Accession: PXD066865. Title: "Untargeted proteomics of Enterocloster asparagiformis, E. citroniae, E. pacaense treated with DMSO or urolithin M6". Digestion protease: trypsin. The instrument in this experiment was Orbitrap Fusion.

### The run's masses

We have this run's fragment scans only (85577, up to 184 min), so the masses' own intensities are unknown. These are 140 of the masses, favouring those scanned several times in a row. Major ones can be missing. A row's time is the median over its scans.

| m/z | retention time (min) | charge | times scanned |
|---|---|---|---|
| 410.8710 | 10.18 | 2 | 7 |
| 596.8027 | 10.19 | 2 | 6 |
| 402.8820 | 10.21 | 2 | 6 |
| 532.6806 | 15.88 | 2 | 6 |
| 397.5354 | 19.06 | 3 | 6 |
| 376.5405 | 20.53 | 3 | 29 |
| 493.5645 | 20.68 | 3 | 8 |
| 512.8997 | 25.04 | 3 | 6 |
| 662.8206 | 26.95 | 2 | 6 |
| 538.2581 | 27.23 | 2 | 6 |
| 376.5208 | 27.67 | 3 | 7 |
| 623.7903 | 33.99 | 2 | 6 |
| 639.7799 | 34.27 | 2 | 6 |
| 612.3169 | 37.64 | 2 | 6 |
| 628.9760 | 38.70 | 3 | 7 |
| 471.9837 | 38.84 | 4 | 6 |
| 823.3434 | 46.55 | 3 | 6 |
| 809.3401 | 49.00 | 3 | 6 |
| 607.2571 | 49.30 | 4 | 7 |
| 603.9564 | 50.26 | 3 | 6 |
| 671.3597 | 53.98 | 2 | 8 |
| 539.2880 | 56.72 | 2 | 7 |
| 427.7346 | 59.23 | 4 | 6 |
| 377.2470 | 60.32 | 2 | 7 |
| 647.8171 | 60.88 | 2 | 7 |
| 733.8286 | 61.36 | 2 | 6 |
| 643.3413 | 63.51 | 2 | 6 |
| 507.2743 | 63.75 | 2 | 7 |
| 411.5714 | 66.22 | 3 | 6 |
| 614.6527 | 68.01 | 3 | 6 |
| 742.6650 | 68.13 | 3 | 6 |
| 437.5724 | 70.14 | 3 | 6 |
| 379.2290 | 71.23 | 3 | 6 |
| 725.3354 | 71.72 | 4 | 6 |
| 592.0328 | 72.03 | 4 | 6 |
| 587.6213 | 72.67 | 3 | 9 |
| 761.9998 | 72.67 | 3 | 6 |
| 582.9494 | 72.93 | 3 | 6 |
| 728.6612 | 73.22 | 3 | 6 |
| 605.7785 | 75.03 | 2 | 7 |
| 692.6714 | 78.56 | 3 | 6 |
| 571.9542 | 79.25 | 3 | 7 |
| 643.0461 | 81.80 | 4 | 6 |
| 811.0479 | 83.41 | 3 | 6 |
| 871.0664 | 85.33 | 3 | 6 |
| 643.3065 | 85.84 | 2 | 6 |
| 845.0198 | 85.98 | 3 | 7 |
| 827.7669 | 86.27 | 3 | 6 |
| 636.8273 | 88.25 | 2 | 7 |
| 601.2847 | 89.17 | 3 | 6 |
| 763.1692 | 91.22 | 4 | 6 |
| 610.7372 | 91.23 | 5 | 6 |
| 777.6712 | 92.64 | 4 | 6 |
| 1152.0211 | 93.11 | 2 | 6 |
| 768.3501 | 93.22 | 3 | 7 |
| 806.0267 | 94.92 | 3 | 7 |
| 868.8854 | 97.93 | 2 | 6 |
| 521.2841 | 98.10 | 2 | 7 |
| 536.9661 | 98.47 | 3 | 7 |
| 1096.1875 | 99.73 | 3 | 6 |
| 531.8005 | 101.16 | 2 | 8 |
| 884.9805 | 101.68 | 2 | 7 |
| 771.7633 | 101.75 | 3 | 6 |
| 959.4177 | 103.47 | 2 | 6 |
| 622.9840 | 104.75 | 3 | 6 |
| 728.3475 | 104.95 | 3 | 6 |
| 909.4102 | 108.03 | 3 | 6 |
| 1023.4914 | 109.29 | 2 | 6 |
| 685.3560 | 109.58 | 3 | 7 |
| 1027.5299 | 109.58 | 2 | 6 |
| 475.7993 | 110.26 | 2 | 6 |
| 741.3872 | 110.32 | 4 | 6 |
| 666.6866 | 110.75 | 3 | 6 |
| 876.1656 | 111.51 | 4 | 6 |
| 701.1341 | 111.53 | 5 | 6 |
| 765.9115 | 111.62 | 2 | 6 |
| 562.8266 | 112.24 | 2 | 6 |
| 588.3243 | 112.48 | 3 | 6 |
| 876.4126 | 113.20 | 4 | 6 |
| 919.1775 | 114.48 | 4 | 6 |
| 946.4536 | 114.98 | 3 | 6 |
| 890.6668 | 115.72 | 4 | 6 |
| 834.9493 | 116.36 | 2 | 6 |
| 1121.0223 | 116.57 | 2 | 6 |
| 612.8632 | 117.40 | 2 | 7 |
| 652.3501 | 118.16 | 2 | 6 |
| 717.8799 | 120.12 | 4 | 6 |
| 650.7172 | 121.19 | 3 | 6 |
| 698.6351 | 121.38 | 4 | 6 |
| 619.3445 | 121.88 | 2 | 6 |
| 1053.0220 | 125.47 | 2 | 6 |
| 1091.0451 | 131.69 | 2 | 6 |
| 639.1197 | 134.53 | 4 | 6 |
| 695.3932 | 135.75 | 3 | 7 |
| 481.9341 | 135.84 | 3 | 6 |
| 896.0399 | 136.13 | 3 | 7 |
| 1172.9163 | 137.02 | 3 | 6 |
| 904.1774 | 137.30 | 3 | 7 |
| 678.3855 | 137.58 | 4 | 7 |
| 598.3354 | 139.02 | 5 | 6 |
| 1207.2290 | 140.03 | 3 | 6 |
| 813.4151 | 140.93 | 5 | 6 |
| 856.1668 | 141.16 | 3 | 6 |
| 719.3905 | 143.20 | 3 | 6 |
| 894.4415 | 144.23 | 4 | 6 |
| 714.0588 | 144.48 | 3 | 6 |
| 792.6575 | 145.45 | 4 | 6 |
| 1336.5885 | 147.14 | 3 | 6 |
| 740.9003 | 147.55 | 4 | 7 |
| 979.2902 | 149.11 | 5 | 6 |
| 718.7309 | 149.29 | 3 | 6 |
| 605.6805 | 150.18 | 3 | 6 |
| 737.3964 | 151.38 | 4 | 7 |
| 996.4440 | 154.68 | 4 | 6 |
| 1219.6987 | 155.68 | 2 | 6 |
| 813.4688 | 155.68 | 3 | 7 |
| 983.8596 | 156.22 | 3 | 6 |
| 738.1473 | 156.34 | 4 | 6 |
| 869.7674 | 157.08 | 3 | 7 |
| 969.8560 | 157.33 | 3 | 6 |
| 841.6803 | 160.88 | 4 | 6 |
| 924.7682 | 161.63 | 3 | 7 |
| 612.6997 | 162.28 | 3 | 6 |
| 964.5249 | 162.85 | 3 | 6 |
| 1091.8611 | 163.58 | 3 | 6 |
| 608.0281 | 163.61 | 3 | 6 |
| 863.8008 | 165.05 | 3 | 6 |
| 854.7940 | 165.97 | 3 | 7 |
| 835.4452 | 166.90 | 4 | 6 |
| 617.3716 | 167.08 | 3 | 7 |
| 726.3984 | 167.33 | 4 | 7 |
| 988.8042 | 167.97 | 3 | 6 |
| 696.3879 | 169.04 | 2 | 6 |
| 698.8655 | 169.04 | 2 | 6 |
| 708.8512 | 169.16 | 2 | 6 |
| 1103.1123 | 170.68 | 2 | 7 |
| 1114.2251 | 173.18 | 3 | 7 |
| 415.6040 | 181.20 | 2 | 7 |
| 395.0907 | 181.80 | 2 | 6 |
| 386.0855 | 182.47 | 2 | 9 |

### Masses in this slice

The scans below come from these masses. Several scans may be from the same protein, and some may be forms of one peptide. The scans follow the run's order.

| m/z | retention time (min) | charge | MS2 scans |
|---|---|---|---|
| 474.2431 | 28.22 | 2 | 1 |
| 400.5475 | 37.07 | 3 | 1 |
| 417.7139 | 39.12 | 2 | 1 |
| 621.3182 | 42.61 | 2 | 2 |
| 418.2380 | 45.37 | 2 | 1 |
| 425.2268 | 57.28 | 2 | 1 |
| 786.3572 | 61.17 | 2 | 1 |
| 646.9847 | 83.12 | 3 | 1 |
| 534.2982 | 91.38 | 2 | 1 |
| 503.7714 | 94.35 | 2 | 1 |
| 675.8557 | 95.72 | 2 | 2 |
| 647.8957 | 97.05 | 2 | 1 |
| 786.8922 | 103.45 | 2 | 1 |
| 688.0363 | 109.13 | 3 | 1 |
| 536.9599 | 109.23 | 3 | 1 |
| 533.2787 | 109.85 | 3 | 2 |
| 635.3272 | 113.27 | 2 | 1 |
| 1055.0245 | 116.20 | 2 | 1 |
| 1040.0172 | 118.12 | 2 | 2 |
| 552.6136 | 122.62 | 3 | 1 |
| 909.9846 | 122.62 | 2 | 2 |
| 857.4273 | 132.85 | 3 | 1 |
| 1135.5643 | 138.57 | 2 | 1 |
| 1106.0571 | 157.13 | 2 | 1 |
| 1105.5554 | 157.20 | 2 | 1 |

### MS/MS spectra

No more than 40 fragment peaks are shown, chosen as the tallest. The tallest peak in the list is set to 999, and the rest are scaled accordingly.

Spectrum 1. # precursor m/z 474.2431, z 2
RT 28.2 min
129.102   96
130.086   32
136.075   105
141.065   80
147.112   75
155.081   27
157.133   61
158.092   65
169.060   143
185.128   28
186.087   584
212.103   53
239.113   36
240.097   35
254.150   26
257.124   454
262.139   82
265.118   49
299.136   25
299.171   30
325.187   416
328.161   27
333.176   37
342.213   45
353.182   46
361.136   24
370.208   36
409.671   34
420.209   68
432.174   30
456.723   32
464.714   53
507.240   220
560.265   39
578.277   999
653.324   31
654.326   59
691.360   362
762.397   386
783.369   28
Peaks accounted for: y(1) = 147.112; y(2) = 262.139; y(3) = 333.176; y(4) = 420.209; y(5) = 507.240; y(6) = 578.277; y(7) = 691.360; y(8) = 762.397; b(2) = 186.087; b(3) = 257.124; b(4) = 370.208; y(1)-H2O = 129.102; y(1)-NH3 = 130.086; y(6)-H2O = 560.265; b(2)-NH3 = 169.060; b(3)-H2O = 239.113; b(3)-NH3 = 240.097; b(4)-NH3 = 353.182; b(9)-H2O = 783.369; a(2) = 158.092; a(4) = 342.213; internal AI-CO = 157.133; internal AI = 185.128; internal NAI = 299.171; internal SSAD = 361.136
Sequences that fit:
- ANAIASSADK: firm
Source protein: Phosphoserine aminotransferase (serC, A0A3E2VJR0, Enterocloster citroniae)

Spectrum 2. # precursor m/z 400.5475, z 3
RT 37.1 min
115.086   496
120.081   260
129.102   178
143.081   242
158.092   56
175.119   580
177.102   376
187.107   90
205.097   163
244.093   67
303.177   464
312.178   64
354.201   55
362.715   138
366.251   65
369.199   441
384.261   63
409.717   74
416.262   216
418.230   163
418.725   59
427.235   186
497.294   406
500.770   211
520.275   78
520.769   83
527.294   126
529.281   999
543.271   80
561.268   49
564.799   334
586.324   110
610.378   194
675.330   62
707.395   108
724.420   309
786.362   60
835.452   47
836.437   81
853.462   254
Peaks accounted for: y(1) = 175.119; y(2) = 312.178; y(3) = 369.199; y(4) = 497.294; y(5) = 610.378; y(6) = 724.420; y(6) 2+ = 362.715; y(7) = 853.462; y(7) 2+ = 427.235; y(8) 2+ = 500.770; y(9) 2+ = 529.281; y(10) 2+ = 564.799; b(2) = 143.081; y(1)-NH3 = 158.092; y(6)-NH3 = 707.395; y(6)-NH3 2+ = 354.201; y(7)-H2O = 835.452; y(7)-NH3 = 836.437; y(7)-H2O 2+ = 418.230; y(7)-NH3 2+ = 418.725; y(9)-H2O 2+ = 520.275; y(9)-NH3 2+ = 520.769; a(2) = 115.086; internal GF-CO = 177.102; internal GF = 205.097; internal EN = 244.093; immonium F = 120.081
Sequences that fit:
- AAGFENLKGHR: firm
Source protein: Phosphoserine aminotransferase (serC, A0A3E2VJR0, Enterocloster citroniae)

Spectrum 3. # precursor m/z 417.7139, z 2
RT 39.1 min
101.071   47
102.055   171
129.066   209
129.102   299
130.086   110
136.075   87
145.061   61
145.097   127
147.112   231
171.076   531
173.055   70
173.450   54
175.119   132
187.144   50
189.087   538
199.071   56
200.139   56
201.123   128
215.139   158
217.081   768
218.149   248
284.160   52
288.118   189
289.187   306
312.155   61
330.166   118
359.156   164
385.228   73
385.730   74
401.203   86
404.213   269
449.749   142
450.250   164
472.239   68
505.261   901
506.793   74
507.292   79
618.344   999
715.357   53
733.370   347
Peaks accounted for: y(1) = 147.112; y(2) = 218.149; y(3) = 289.187; y(4) = 404.213; y(5) = 505.261; y(6) = 618.344; y(7) = 733.370; b(2) = 217.081; b(3) = 330.166; y(1)-H2O = 129.102; y(1)-NH3 = 130.086; y(2)-H2O = 200.139; y(2)-NH3 = 201.123; y(7)-H2O = 715.357; b(2)-H2O = 199.071; b(3)-H2O = 312.155; a(2) = 189.087; internal IT-CO = 187.144; internal IT = 215.139; internal TDA = 288.118; internal TDAA = 359.156; internal ITDA = 401.203
Sequences that fit:
- TDITDAAK: firm
Source protein: Cobalamin biosynthesis protein CobW (GPL26_19470, A0AA41FI10, Enterocloster citroniae)

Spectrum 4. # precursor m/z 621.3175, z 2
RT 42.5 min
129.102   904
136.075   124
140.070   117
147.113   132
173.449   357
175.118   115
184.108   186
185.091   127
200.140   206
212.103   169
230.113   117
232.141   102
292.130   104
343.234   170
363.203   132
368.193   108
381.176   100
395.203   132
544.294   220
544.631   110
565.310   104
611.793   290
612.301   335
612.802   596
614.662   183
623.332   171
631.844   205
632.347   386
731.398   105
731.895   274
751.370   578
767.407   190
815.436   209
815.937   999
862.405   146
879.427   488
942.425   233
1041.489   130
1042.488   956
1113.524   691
Peaks accounted for: y(1) = 175.118; y(2) = 232.141; y(3) = 395.203; y(5) = 565.310; y(7) = 751.370; y(8) = 879.427; y(9) = 1042.488; y(10) = 1113.524; b(2) = 200.140; b(3) = 363.203; y(8)-NH3 = 862.405; parent-H2O 2+ = 612.301; parent-NH3 2+ = 612.802; internal YQ = 292.130; immonium Y = 136.075
Sequences that fit:
- KAYQEGGIYGR: firm
Source protein: Phosphoserine aminotransferase (serC, A0A3E2VJR0, Enterocloster citroniae)

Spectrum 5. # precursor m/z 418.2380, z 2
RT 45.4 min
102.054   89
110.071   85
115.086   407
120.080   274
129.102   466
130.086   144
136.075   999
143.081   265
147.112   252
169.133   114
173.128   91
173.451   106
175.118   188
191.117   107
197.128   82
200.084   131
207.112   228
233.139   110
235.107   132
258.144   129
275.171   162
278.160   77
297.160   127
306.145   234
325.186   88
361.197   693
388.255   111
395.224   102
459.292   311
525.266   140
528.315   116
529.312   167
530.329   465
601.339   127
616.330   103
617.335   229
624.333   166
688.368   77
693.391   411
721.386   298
Peaks accounted for: y(1) = 147.112; y(2) = 275.171; y(3) = 388.255; y(4) = 459.292; y(5) = 530.329; y(6) = 693.391; b(2) = 143.081; b(3) = 306.145; y(1)-H2O = 129.102; y(1)-NH3 = 130.086; y(2)-NH3 = 258.144; a(2) = 115.086; internal AY-CO = 207.112; internal AY = 235.107; immonium Y = 136.075
Sequences that fit:
- AAYAALQK: firm
Source protein: V-type ATP synthase subunit D (atpD, A0ABV1D3M7, Enterocloster hominis)

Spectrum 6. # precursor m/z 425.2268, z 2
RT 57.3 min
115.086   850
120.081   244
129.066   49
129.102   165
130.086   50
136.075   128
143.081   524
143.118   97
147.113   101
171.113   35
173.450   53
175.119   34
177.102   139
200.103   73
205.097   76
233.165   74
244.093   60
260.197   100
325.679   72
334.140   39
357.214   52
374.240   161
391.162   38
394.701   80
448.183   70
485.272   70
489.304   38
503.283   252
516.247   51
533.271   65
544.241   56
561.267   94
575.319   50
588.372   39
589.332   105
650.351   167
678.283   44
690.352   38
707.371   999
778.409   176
Against scan 2, this peptide measures about 350.18 Da lighter. Shared peaks include scan 2's b(2). Shifted by that mass, divided by the ion's charge: scan 2's y(4) to 147.113 (y(1) here), y(5) to 260.197 (y(2) here), y(6) to 374.240 (y(3) here), y(7) to 503.283 (y(4) here), y(8) 2+ to 325.679 (y(5) 2+ here).
Peaks accounted for: y(1) = 147.113; y(2) = 260.197; y(3) = 374.240; y(4) = 503.283; y(5) = 650.351; y(5) 2+ = 325.679; y(6) = 707.371; y(7) = 778.409; b(2) = 143.081; b(3) = 200.103; y(1)-H2O = 129.102; y(1)-NH3 = 130.086; y(3)-NH3 = 357.214; y(4)-H2O = 485.272; y(6)-NH3 = 690.352; a(2) = 115.086; internal AG = 129.066; internal GF-CO = 177.102; internal GF = 205.097; internal EN = 244.093; internal GFE = 334.140; internal FEN = 391.162; internal GFEN = 448.183; immonium F = 120.081
Sequences that fit:
- AAGFENLK: firm
Source protein: Phosphoserine aminotransferase (serC, A0A3E2VJR0, Enterocloster citroniae)

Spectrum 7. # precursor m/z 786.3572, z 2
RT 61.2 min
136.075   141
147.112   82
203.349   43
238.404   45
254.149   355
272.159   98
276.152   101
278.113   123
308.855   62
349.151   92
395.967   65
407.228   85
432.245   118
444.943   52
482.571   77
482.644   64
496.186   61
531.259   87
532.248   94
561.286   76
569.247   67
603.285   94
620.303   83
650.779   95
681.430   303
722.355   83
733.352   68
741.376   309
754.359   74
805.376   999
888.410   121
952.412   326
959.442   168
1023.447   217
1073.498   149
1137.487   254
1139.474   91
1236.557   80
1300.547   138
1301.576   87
Peaks accounted for: y(1) = 147.112; y(2) = 276.152; y(4) = 432.245; y(5) = 561.286; y(7) = 805.376; y(8) = 952.412; y(9) = 1023.447; y(10) = 1137.487; y(10) 2+ = 569.247; y(11) = 1300.547; y(11) 2+ = 650.779; b(3) = 272.159; b(6) = 620.303; y(7)-CH4SO = 741.376; y(8)-CH4SO = 888.410; y(9)-CH4SO = 959.442; y(11)-CH4SO = 1236.557; b(3)-H2O = 254.149; b(5)-H2O = 531.259; parent-CH4SO 2+ = 754.359; internal YN = 278.113; internal YNA = 349.151; internal YNAM[+15.9949] = 496.186; immonium Y = 136.075
Sequences that fit:
- ASIYNAM[+15.9949]PM[+15.9949]EGVEK: firm
Source protein: Phosphoserine aminotransferase (serC, A0A3E2VJR0, Enterocloster citroniae)

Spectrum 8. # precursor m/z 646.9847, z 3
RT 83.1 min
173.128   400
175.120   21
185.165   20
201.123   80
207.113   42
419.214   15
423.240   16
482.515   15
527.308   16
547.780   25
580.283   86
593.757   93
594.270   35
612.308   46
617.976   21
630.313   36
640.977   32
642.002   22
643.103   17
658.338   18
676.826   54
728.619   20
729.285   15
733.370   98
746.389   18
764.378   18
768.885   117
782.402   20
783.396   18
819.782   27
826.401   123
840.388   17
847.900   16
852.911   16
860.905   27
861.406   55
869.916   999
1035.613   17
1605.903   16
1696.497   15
Peaks accounted for: y(1) = 175.120; y(3) = 423.240; y(6) 2+ = 419.214; y(8) 2+ = 547.780; y(9) 2+ = 612.308; y(10) 2+ = 676.826; y(11) 2+ = 733.370; y(12) 2+ = 768.885; y(13) 2+ = 826.401; y(14) 2+ = 869.916; y(14) 3+ = 580.283; y(15) 3+ = 617.976; b(2) = 201.123; y(14)-H2O 2+ = 860.905; y(14)-NH3 2+ = 861.406; a(2) = 173.128; parent-H2O 3+ = 640.977
Sequences that fit:
- SISDALEEKEREEFTR: firm
Source protein: V-type ATP synthase subunit D (atpD, A0ABV1D3M7, Enterocloster hominis)

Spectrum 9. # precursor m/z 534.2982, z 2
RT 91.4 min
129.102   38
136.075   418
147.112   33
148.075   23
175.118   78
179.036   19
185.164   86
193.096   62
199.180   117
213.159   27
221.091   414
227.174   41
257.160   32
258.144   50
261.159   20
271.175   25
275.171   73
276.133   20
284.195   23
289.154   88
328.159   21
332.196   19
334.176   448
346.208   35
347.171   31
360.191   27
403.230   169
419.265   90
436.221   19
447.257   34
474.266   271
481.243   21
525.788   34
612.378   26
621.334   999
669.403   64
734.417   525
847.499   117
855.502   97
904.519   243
Peaks accounted for: y(1) = 147.112; y(2) = 275.171; y(3) = 346.208; y(4) = 403.230; y(5) = 474.266; y(6) = 621.334; y(7) = 734.417; y(8) = 847.499; y(9) = 904.519; b(2) = 221.091; b(3) = 334.176; b(4) = 447.257; y(1)-H2O = 129.102; y(2)-H2O = 257.160; y(2)-NH3 = 258.144; a(2) = 193.096; a(4) = 419.265; parent-NH3 2+ = 525.788; internal LI-CO = 199.180; internal LI = 227.174; internal IF = 261.159; internal FAG = 276.133; internal GLI = 284.195; internal AGAQ = 328.159; internal IFA = 332.196; internal FAGA = 347.171; immonium Y = 136.075
Sequences that fit:
- YGLIFAGAQK: firm
Source protein: Phosphoserine aminotransferase (serC, A0A3E2VJR0, Enterocloster citroniae)

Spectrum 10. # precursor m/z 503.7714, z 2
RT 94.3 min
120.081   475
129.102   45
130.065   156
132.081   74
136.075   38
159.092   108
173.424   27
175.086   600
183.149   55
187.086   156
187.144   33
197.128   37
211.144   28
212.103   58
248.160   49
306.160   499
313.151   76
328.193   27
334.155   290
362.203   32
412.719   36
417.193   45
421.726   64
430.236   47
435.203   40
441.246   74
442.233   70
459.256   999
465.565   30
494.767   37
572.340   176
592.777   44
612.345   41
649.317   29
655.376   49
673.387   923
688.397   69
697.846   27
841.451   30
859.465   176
Peaks accounted for: y(2) = 248.160; y(3) = 362.203; y(4) = 459.256; y(5) = 572.340; y(6) = 673.387; y(7) = 859.465; y(7) 2+ = 430.236; b(2) = 334.155; b(3) = 435.203; y(1)-H2O = 129.102; y(4)-H2O = 441.246; y(4)-NH3 = 442.233; y(6)-H2O = 655.376; y(6)-H2O 2+ = 328.193; y(7)-H2O = 841.451; y(7)-NH3 2+ = 421.726; b(3)-H2O = 417.193; a(2) = 306.160; parent-H2O 2+ = 494.767; internal LP-CO = 183.149; internal LP = 211.144; internal PN = 212.103; internal PNT = 313.151; immonium F = 120.081; immonium W = 159.092
Sequences that fit:
- FWTLPNTK: firm
Source protein: Phosphoserine aminotransferase (serC, A0A3E2VJR0, Enterocloster citroniae)

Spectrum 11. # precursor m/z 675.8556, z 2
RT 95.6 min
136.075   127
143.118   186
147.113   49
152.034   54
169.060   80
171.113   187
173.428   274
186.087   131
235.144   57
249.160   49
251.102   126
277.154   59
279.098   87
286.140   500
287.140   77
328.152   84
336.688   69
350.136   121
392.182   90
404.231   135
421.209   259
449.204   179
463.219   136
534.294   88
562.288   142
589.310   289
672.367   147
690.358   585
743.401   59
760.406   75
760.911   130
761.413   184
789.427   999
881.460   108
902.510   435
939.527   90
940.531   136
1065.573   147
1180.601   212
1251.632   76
Peaks accounted for: y(1) = 147.113; y(3) = 404.231; y(5) = 589.310; y(6) = 690.358; y(7) = 789.427; y(8) = 902.510; y(9) = 1065.573; y(10) = 1180.601; y(11) = 1251.632; b(2) = 171.113; b(3) = 286.140; b(4) = 449.204; b(5) = 562.288; a(2) = 143.118; a(4) = 421.209; a(5) = 534.294; internal GQ = 186.087; internal YI-CO = 249.160; internal DY-CO = 251.102; internal YI = 277.154; internal DY = 279.098; internal ADY = 350.136; internal DYI = 392.182; internal ADYI = 463.219; immonium Y = 136.075
Sequences that fit:
- VADYIVTGQWAK: firm
Source protein: Phosphoserine aminotransferase (serC, A0A3E2VJR0, Enterocloster citroniae)

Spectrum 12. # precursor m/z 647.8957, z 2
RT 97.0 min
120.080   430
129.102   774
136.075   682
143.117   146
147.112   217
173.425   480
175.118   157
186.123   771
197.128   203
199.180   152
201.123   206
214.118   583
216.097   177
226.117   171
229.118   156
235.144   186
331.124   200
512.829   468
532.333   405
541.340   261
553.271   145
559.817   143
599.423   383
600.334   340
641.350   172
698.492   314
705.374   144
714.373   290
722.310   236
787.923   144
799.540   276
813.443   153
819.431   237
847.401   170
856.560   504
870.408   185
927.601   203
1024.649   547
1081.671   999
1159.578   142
Peaks accounted for: y(1) = 175.118; y(5) = 599.423; y(6) = 698.492; y(7) = 799.540; y(8) = 856.560; y(9) = 927.601; y(10) = 1024.649; y(10) 2+ = 512.829; y(11) = 1081.671; y(11) 2+ = 541.340; b(2) = 214.118; y(11)-H2O 2+ = 532.333; a(2) = 186.123; internal TV = 201.123; internal GPA = 226.117
Sequences that fit:
- NVGPAGTVIVIVR: firm
Source protein: Phosphoserine aminotransferase (serC, A0A3E2VJR0, Enterocloster citroniae)

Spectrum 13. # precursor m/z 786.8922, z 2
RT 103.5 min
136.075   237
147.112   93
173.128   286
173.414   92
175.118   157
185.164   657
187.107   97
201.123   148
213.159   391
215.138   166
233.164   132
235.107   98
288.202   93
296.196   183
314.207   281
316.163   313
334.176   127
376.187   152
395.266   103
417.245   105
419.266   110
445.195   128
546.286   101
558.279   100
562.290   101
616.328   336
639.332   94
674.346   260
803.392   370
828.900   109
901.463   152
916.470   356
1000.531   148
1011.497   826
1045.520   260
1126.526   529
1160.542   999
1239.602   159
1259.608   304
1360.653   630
Peaks accounted for: y(1) = 147.112; y(9) = 1011.497; y(10) = 1126.526; y(11) = 1239.602; b(2) = 187.107; b(3) = 334.176; b(5) = 562.290; b(3)-H2O = 316.163; internal FLD = 376.187; immonium Y = 136.075
Sequences that fit:
- VSFLDPTETYSVSK: good
Source protein: Iron-containing alcohol dehydrogenase (GPL26_21425, A0AA41FJQ2, Enterocloster citroniae)

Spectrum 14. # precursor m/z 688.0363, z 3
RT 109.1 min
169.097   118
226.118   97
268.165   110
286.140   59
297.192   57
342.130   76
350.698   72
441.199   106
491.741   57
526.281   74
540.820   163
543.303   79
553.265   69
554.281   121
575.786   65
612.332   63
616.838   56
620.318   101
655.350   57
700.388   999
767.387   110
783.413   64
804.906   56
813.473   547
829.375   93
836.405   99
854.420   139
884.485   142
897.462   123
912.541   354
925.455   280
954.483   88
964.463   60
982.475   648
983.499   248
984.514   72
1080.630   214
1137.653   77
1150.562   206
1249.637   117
Peaks accounted for: y(6) = 700.388; y(6) 2+ = 350.698; y(7) = 813.473; y(8) = 912.541; y(10) = 1080.630; y(10) 2+ = 540.820; y(11) = 1137.653; b(5) = 620.318; b(6) = 767.387; b(7) = 854.420; b(8) = 925.455; b(9) = 982.475; b(9) 2+ = 491.741; b(11) = 1150.562; b(11) 2+ = 575.786; b(12) = 1249.637; b(7)-H2O = 836.405; b(9)-H2O = 964.463; a(8) = 897.462; a(9) = 954.483; internal PA = 169.097; internal AGP = 226.118; internal PAV = 268.165; internal PED = 342.130; internal PEDV = 441.199; internal PEDVL = 554.281
Sequences that fit:
- SRVYNFSAGPAVLPEDVLK: good
Source protein: Phosphoserine aminotransferase (serC, A0A3E2VJR0, Enterocloster citroniae)

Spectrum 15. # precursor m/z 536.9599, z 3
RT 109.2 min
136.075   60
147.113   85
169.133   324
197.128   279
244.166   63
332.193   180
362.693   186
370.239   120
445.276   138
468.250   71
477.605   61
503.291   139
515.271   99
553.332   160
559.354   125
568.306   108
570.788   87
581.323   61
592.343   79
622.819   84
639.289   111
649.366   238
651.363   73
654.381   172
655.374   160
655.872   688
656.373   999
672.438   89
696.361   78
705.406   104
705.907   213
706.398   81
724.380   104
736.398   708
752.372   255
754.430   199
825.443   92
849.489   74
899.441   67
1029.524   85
Peaks accounted for: y(1) = 147.113; y(4) = 332.193; y(5) = 445.276; y(6) = 592.343; y(7) = 649.366; y(8) = 736.398; y(9) = 849.489
Sequences that fit:
- [+42.0106]-M[+15.9949]TKIDIISGFLGAGK: good
Source protein: Cobalamin biosynthesis protein CobW (GPL26_19470, A0AA41FI10, Enterocloster citroniae)

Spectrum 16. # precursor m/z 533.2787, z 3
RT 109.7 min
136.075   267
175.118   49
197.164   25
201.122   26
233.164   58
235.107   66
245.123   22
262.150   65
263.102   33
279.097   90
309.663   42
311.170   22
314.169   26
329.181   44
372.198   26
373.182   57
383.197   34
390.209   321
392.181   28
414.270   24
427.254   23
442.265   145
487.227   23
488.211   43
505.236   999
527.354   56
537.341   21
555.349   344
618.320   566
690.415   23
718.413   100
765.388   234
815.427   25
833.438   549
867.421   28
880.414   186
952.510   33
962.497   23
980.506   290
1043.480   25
Peaks accounted for: y(1) = 175.118; y(2) = 262.150; y(3) = 390.209; y(4) = 505.236; y(5) = 618.320; y(5) 2+ = 309.663; y(6) = 765.388; y(6) 2+ = 383.197; y(7) = 880.414; y(8) = 1043.480; b(3) = 329.181; b(4) = 442.265; b(5) = 555.349; b(6) = 718.413; b(7) = 833.438; b(8) = 980.506; y(2)-NH3 = 245.123; y(3)-H2O = 372.198; y(3)-NH3 = 373.182; y(4)-H2O = 487.227; y(4)-NH3 = 488.211; b(3)-H2O = 311.170; b(5)-H2O = 537.341; b(7)-H2O = 815.427; b(8)-H2O = 962.497; a(4) = 414.270; a(5) = 527.354; a(6) = 690.415; a(8) = 952.510; internal DF-CO = 235.107; internal DF = 263.102; internal YD = 279.097; internal AEI = 314.169; internal LYD = 392.181; internal AEIL = 427.254; immonium Y = 136.075
Sequences that fit:
- KAEILYDFLDQSR: firm
Source protein: Phosphoserine aminotransferase (serC, A0A3E2VJR0, Enterocloster citroniae)

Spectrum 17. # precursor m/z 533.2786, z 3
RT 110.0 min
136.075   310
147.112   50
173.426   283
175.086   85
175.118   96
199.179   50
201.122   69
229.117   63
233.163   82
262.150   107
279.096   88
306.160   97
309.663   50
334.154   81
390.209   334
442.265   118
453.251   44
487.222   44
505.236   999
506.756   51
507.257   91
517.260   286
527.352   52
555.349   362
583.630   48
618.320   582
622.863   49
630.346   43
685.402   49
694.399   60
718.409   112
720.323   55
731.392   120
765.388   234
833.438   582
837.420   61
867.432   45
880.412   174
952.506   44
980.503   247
Same precursor as scan 16 and at about the same time. Recurring here: that scan's y(1), y(2), y(3), y(4), y(5), y(5) 2+, y(6) and y(7).
Peaks accounted for: y(1) = 175.118; y(2) = 262.150; y(3) = 390.209; y(4) = 505.236; y(5) = 618.320; y(5) 2+ = 309.663; y(6) = 765.388; y(7) = 880.412; b(4) = 442.265; b(5) = 555.349; b(6) = 718.409; b(7) = 833.438; b(8) = 980.503; y(4)-H2O = 487.222; a(5) = 527.352; a(8) = 952.506; internal LD-CO = 201.122; internal LD = 229.117; internal YD = 279.096; immonium Y = 136.075
Sequences that fit:
- KAEILYDFLDQSR: firm
Source protein: Phosphoserine aminotransferase (serC, A0A3E2VJR0, Enterocloster citroniae)

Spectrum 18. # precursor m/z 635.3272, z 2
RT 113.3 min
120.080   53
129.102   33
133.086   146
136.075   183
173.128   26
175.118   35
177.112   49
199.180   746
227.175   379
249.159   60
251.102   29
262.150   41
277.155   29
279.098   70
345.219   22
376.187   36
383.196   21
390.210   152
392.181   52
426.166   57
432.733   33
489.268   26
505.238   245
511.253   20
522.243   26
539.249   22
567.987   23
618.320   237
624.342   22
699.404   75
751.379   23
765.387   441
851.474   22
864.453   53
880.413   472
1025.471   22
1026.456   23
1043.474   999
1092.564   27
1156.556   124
Compared with scan 17, this peptide measures about 328.17 Da lighter. Shared peaks include that scan's y(1), y(2), y(3), y(4), y(5), y(6) and y(7). Moved by the same mass: that scan's b(5) to 227.175 (b(2) here).
Peaks accounted for: y(1) = 175.118; y(2) = 262.150; y(3) = 390.210; y(4) = 505.238; y(5) = 618.320; y(6) = 765.387; y(6) 2+ = 383.196; y(7) = 880.413; y(8) = 1043.474; y(8) 2+ = 522.243; y(9) = 1156.556; b(2) = 227.175; y(8)-H2O = 1025.471; y(8)-NH3 = 1026.456; a(2) = 199.180; internal LY-CO = 249.159; internal YD-CO = 251.102; internal LY = 277.155; internal YD = 279.098; internal DFL = 376.187; internal LYD = 392.181; internal YDF = 426.166; internal LYDF = 539.249; immonium F = 120.080; immonium Y = 136.075
Sequences that fit:
- ILYDFLDQSR: firm
Source protein: Phosphoserine aminotransferase (serC, A0A3E2VJR0, Enterocloster citroniae)

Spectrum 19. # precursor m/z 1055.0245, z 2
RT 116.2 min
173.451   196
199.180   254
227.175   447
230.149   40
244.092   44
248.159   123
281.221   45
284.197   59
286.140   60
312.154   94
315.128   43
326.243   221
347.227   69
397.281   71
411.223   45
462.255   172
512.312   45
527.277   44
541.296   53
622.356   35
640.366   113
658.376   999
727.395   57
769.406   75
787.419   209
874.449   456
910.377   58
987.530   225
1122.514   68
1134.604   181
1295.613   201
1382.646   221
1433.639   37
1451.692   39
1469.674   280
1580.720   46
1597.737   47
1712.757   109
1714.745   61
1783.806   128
Peaks accounted for: y(2) = 248.159; y(3) = 347.227; y(4) = 462.255; y(6) = 658.376; y(7) = 787.419; y(8) = 874.449; y(9) = 987.530; y(10) = 1134.604; y(11) = 1295.613; y(12) = 1382.646; y(13) = 1469.674; y(14) = 1597.737; y(15) = 1712.757; y(16) = 1783.806; b(2) = 227.175; b(3) = 326.243; b(4) = 397.281; b(5) = 512.312; b(6) = 640.366; b(7) = 727.395; b(10) = 1122.514; y(2)-H2O = 230.149; y(7)-H2O = 769.406; y(14)-NH3 = 1580.720; b(6)-H2O = 622.356; a(2) = 199.180; internal DQ = 244.092; internal LVA = 284.197; internal VAD = 286.140; internal PVD = 312.154; internal ADQ = 315.128; internal PVDV = 411.223
Sequences that fit:
- ILVADQSSC[+58.0055]FLSEPVDVTK: good
Source protein: Phosphoserine aminotransferase (serC, A0A3E2VJR0, Enterocloster citroniae)

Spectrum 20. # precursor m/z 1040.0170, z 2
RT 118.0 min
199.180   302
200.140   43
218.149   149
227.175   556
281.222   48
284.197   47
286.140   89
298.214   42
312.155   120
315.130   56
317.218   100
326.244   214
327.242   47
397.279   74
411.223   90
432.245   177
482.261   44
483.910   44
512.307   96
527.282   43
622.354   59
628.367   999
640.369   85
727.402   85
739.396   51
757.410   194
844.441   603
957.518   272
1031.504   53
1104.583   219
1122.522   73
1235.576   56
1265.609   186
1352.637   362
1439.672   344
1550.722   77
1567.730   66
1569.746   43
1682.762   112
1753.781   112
Peaks accounted for: y(2) = 218.149; y(3) = 317.218; y(4) = 432.245; y(6) = 628.367; y(7) = 757.410; y(8) = 844.441; y(9) = 957.518; y(10) = 1104.583; y(11) = 1265.609; y(12) = 1352.637; y(13) = 1439.672; y(14) = 1567.730; y(15) = 1682.762; y(16) = 1753.781; b(2) = 227.175; b(3) = 326.244; b(4) = 397.279; b(5) = 512.307; b(6) = 640.369; b(7) = 727.402; b(10) = 1122.522; y(2)-H2O = 200.140; y(7)-H2O = 739.396; b(6)-H2O = 622.354; a(2) = 199.180; parent-NH3 2+ = 1031.504; internal LVA = 284.197; internal VAD = 286.140; internal PVD = 312.155; internal ADQ = 315.130; internal PVDV = 411.223; internal PVDVA = 482.261
Sequences that fit:
- LLVADQSSC[+58.0055]FLSEPVDVAK: good
Source protein: a variant or close relative of Phosphoserine aminotransferase (serC, A0A3E2VJR0, Enterocloster citroniae)

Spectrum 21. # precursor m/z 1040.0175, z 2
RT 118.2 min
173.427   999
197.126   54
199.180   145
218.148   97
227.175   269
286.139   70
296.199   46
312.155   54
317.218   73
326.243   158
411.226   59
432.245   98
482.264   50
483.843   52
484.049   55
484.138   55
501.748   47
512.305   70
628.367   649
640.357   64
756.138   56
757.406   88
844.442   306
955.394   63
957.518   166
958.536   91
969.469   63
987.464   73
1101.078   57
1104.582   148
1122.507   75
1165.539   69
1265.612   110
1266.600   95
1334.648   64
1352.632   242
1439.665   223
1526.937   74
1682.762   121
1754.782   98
Same precursor as scan 20 and at about the same time. Recurring here: that scan's y(7), y(8), y(9), y(10), y(11), y(12), y(13) and y(15).
Peaks accounted for: y(2) = 218.148; y(3) = 317.218; y(4) = 432.245; y(6) = 628.367; y(7) = 757.406; y(8) = 844.442; y(9) = 957.518; y(10) = 1104.582; y(11) = 1265.612; y(12) = 1352.632; y(13) = 1439.665; y(15) = 1682.762; b(2) = 227.175; b(3) = 326.243; b(5) = 512.305; b(6) = 640.357; b(10) = 1122.507; y(12)-H2O = 1334.648; a(2) = 199.180; internal PV = 197.126; internal VAD = 286.139; internal PVD = 312.155
Sequences that fit:
- LLVADQSSC[+58.0055]FLSEPVDVAK: good
Source protein: a variant or close relative of Phosphoserine aminotransferase (serC, A0A3E2VJR0, Enterocloster citroniae)

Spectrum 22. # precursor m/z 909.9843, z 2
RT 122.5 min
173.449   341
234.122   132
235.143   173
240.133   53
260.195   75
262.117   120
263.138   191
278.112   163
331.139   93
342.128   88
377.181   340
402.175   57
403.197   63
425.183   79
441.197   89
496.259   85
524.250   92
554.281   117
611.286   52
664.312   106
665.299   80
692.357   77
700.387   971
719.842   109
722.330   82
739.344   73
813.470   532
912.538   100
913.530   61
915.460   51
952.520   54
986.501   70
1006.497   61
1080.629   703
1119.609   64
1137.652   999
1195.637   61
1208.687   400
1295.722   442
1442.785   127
Compared with scan 14, this peptide measures about 243.13 Da lighter. Shared peaks include scan 14's y(6), y(7), y(8), y(10) and y(11). Moved by the same mass: that scan's b(5) to 377.181 (b(3) here), b(6) to 524.250 (b(4) here), b(7) to 611.286 (b(5) here), b(9) to 739.344 (b(7) here), b(12) to 1006.497 (b(10) here).
Peaks accounted for: y(2) = 260.195; y(6) = 700.387; y(7) = 813.470; y(8) = 912.538; y(10) = 1080.629; y(11) = 1137.652; y(12) = 1208.687; y(13) = 1295.722; y(14) = 1442.785; b(2) = 263.138; b(3) = 377.181; b(4) = 524.250; b(5) = 611.286; b(7) = 739.344; b(10) = 1006.497; b(6)-H2O = 664.312; b(6)-NH3 = 665.299; a(2) = 235.143; a(4) = 496.259; internal NF-CO = 234.122; internal NF = 262.117; internal YN = 278.112; internal PED = 342.128; internal YNF = 425.183; internal PEDV = 441.197; internal PEDVL = 554.281
Sequences that fit:
- VYNFSAGPAVLPEDVLK: firm
Source protein: Phosphoserine aminotransferase (serC, A0A3E2VJR0, Enterocloster citroniae)

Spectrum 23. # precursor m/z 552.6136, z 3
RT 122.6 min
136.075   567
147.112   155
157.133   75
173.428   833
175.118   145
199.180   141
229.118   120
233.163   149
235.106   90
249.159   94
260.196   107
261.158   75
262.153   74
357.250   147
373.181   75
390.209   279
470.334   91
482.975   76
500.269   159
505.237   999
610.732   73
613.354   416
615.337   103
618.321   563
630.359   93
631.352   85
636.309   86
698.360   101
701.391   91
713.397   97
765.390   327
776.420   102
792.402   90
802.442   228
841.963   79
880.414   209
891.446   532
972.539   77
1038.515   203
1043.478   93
Against scan 16, the neutral mass is about 58.00 Da heavier. Recurring here: scan 16's y(1), y(2), y(3), y(4), y(5), y(6), y(7) and y(8). Moved by the same mass: scan 16's b(4) to 500.269, b(5) to 613.354, b(6) to 776.420, b(7) to 891.446, b(8) to 1038.515.
Peaks accounted for: y(1) = 175.118; y(2) = 262.153; y(3) = 390.209; y(4) = 505.237; y(5) = 618.321; y(6) = 765.390; y(7) = 880.414; y(8) = 1043.478; b(4) = 500.269; b(5) = 613.354; b(6) = 776.420; b(7) = 891.446; b(8) = 1038.515; y(3)-NH3 = 373.181; internal LD = 229.118; internal FL-CO = 233.163; internal FL = 261.158; immonium Y = 136.075
Sequences that fit:
- K[+58.0055]AEILYDFLDQSR: fair
Source protein: Phosphoserine aminotransferase (serC, A0A3E2VJR0, Enterocloster citroniae), if the peptide is right

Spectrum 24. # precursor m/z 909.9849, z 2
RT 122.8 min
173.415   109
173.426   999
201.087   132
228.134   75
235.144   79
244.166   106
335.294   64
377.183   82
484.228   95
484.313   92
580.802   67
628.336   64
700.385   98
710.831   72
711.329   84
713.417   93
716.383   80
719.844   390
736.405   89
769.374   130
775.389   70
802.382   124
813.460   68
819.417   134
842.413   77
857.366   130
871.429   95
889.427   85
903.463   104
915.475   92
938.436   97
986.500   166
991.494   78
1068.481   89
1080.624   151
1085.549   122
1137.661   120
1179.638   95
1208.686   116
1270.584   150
The same precursor as scan 22 and at about the same time. Recurring here: scan 22's b(3), y(6), y(7), y(10), y(11) and y(12).
Peaks accounted for: y(6) = 700.385; y(7) = 813.460; y(10) = 1080.624; y(11) = 1137.661; y(12) = 1208.686; b(3) = 377.183; b(9)-H2O = 889.427; a(2) = 235.144
Sequences that fit:
- VYNFSAGPAVLPEDVLK: good
Source protein: Phosphoserine aminotransferase (serC, A0A3E2VJR0, Enterocloster citroniae)

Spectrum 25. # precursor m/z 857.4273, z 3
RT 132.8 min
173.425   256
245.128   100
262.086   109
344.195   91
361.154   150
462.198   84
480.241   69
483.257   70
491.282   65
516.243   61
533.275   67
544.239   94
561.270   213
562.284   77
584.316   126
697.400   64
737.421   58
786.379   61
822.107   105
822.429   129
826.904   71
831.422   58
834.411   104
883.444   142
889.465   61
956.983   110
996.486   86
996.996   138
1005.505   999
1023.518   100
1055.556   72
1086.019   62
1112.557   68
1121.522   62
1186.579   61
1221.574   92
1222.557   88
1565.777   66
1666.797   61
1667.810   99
Peaks accounted for: y(4) = 491.282; y(6) = 737.421; y(14) = 1565.777; y(15) = 1666.797; y(16) 2+ = 883.444; y(17) 2+ = 956.983; b(4) = 462.198; b(5) = 561.270; b(9) = 1005.505; y(18)-H2O 2+ = 996.486; y(18)-NH3 2+ = 996.996; b(5)-NH3 = 544.239; a(5) = 533.275; internal PF = 245.128; internal M[+15.9949]N = 262.086; internal VPF = 344.195; internal M[+15.9949]NV = 361.154; y(15) M+1 = 1667.810
Sequences that fit:
- SLM[+15.9949]NVPFVTGDDELDALFVKESK: good
Source protein: a variant or close relative of Phosphoserine aminotransferase (serC, A0A3E2VJR0, Enterocloster citroniae)

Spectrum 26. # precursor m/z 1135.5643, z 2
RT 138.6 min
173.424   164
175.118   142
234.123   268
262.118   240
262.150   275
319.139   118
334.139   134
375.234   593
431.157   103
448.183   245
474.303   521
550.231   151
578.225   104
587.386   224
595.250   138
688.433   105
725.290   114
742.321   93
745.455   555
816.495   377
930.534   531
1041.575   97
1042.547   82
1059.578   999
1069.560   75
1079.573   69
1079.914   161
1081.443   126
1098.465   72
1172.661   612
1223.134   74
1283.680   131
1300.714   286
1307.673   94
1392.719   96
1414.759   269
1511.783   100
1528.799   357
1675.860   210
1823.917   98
Peaks accounted for: y(1) = 175.118; y(2) = 262.150; y(3) = 375.234; y(4) = 474.303; y(5) = 587.386; y(6) = 688.433; y(7) = 745.455; y(8) = 816.495; y(9) = 930.534; y(10) = 1059.578; y(11) = 1172.661; y(12) = 1300.714; y(13) = 1414.759; y(14) = 1528.799; y(15) = 1675.860; b(2) = 262.118; b(3) = 319.139; b(4) = 448.183; b(5) = 595.250; b(6) = 742.321; b(9) = 1098.465; y(10)-H2O = 1041.575; y(10)-NH3 = 1042.547; y(14)-NH3 = 1511.783; b(4)-NH3 = 431.157; b(5)-NH3 = 578.225; b(6)-NH3 = 725.290; b(9)-NH3 = 1081.443; a(2) = 234.123; internal FGE = 334.139
Sequences that fit:
- NFGEFFNNQIENAGTIVLSR: firm
Source protein: Cobalamin biosynthesis protein CobW (GPL26_19470, A0AA41FI10, Enterocloster citroniae)

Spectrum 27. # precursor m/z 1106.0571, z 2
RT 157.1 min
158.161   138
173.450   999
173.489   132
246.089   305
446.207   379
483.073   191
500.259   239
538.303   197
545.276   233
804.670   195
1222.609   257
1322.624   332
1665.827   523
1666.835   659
Peaks accounted for: y(12) = 1322.624; y(15) = 1665.827; b(4) = 446.207; b(5) = 545.276; y(15) M+1 = 1666.835
Sequences that fit:
- SLMNVPFVTGDDELDALFVK via the M+1 peak: tentative
Source protein: a variant or close relative of Phosphoserine aminotransferase (serC, A0A3E2VJR0, Enterocloster citroniae), if the peptide is right

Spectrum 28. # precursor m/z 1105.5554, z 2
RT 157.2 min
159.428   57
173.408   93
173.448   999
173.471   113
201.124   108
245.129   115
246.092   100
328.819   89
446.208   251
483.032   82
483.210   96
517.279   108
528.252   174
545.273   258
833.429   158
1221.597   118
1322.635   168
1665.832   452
Peaks accounted for: y(11) = 1221.597; y(12) = 1322.635; y(15) = 1665.832; y(15) 2+ = 833.429; b(2) = 201.124; b(4) = 446.208; b(5) = 545.273; b(5)-NH3 = 528.252; a(5) = 517.279; internal LM = 245.129; internal MN = 246.092
Sequences that fit:
- SLMNVPFVTGDDELDALFVK: good
Source protein: a variant or close relative of Phosphoserine aminotransferase (serC, A0A3E2VJR0, Enterocloster citroniae)

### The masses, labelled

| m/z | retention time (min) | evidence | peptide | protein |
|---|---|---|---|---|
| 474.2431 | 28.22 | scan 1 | ANAIASSADK | serC |
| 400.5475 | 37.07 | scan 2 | AAGFENLKGHR | serC |
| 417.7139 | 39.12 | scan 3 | TDITDAAK | Cobalamin biosynthesis protein CobW (A0AA41FI10) |
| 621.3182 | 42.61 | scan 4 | KAYQEGGIYGR | serC |
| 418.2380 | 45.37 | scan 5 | AAYAALQK | atpD |
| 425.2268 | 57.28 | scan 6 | AAGFENLK | serC |
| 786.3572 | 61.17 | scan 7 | ASIYNAM[+15.9949]PM[+15.9949]EGVEK | serC |
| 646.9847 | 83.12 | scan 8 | SISDALEEKEREEFTR | atpD |
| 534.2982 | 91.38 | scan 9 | YGLIFAGAQK | serC |
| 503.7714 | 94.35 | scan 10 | FWTLPNTK | serC |
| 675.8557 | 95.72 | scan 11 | VADYIVTGQWAK | serC |
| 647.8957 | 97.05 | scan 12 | NVGPAGTVIVIVR | serC |
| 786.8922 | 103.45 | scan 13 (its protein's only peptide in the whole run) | VSFLDPTETYSVSK | Iron-containing alcohol dehydrogenase (A0AA41FJQ2) (rests on one peptide) |
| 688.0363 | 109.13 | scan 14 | SRVYNFSAGPAVLPEDVLK | serC |
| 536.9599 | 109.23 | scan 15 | [+42.0106]-M[+15.9949]TKIDIISGFLGAGK | Cobalamin biosynthesis protein CobW (A0AA41FI10) |
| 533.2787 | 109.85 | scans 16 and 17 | KAEILYDFLDQSR | serC |
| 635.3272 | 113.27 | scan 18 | ILYDFLDQSR | serC |
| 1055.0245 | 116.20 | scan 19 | ILVADQSSC[+58.0055]FLSEPVDVTK | serC |
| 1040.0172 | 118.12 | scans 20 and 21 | LLVADQSSC[+58.0055]FLSEPVDVAK | a variant or close relative of serC |
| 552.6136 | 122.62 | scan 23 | K[+58.0055]AEILYDFLDQSR (uncertain) | serC, if the peptide is right |
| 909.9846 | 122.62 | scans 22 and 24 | VYNFSAGPAVLPEDVLK | serC |
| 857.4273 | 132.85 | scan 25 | SLM[+15.9949]NVPFVTGDDELDALFVKESK | a variant or close relative of serC |
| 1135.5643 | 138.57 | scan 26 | NFGEFFNNQIENAGTIVLSR | Cobalamin biosynthesis protein CobW (A0AA41FI10) |
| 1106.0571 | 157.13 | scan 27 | SLMNVPFVTGDDELDALFVK via the M+1 peak (uncertain) | a variant or close relative of serC, if the peptide is right |
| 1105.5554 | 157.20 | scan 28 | SLMNVPFVTGDDELDALFVK | a variant or close relative of serC |

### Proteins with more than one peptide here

- Scans 1, 2, 4, 6, 7, 9, 10, 11, 12, 14, 16, 17, 18, 19, 20, 21, 22, 24, 25 and 28: 17 peptides of Phosphoserine aminotransferase (serC, A0A3E2VJR0, Enterocloster citroniae) or of its close relatives. Scans 23 and 27 may belong here too.
- Scans 3, 15 and 26: 3 peptides of Cobalamin biosynthesis protein CobW (GPL26_19470, A0AA41FI10, Enterocloster citroniae). These scans cover residues 1-15 and 134-161 of its 382 residues.
- Scans 5 and 8: 2 peptides of V-type ATP synthase subunit D (atpD, A0ABV1D3M7, Enterocloster hominis). These scans cover residues 60-67 and 180-195 of its 205 residues.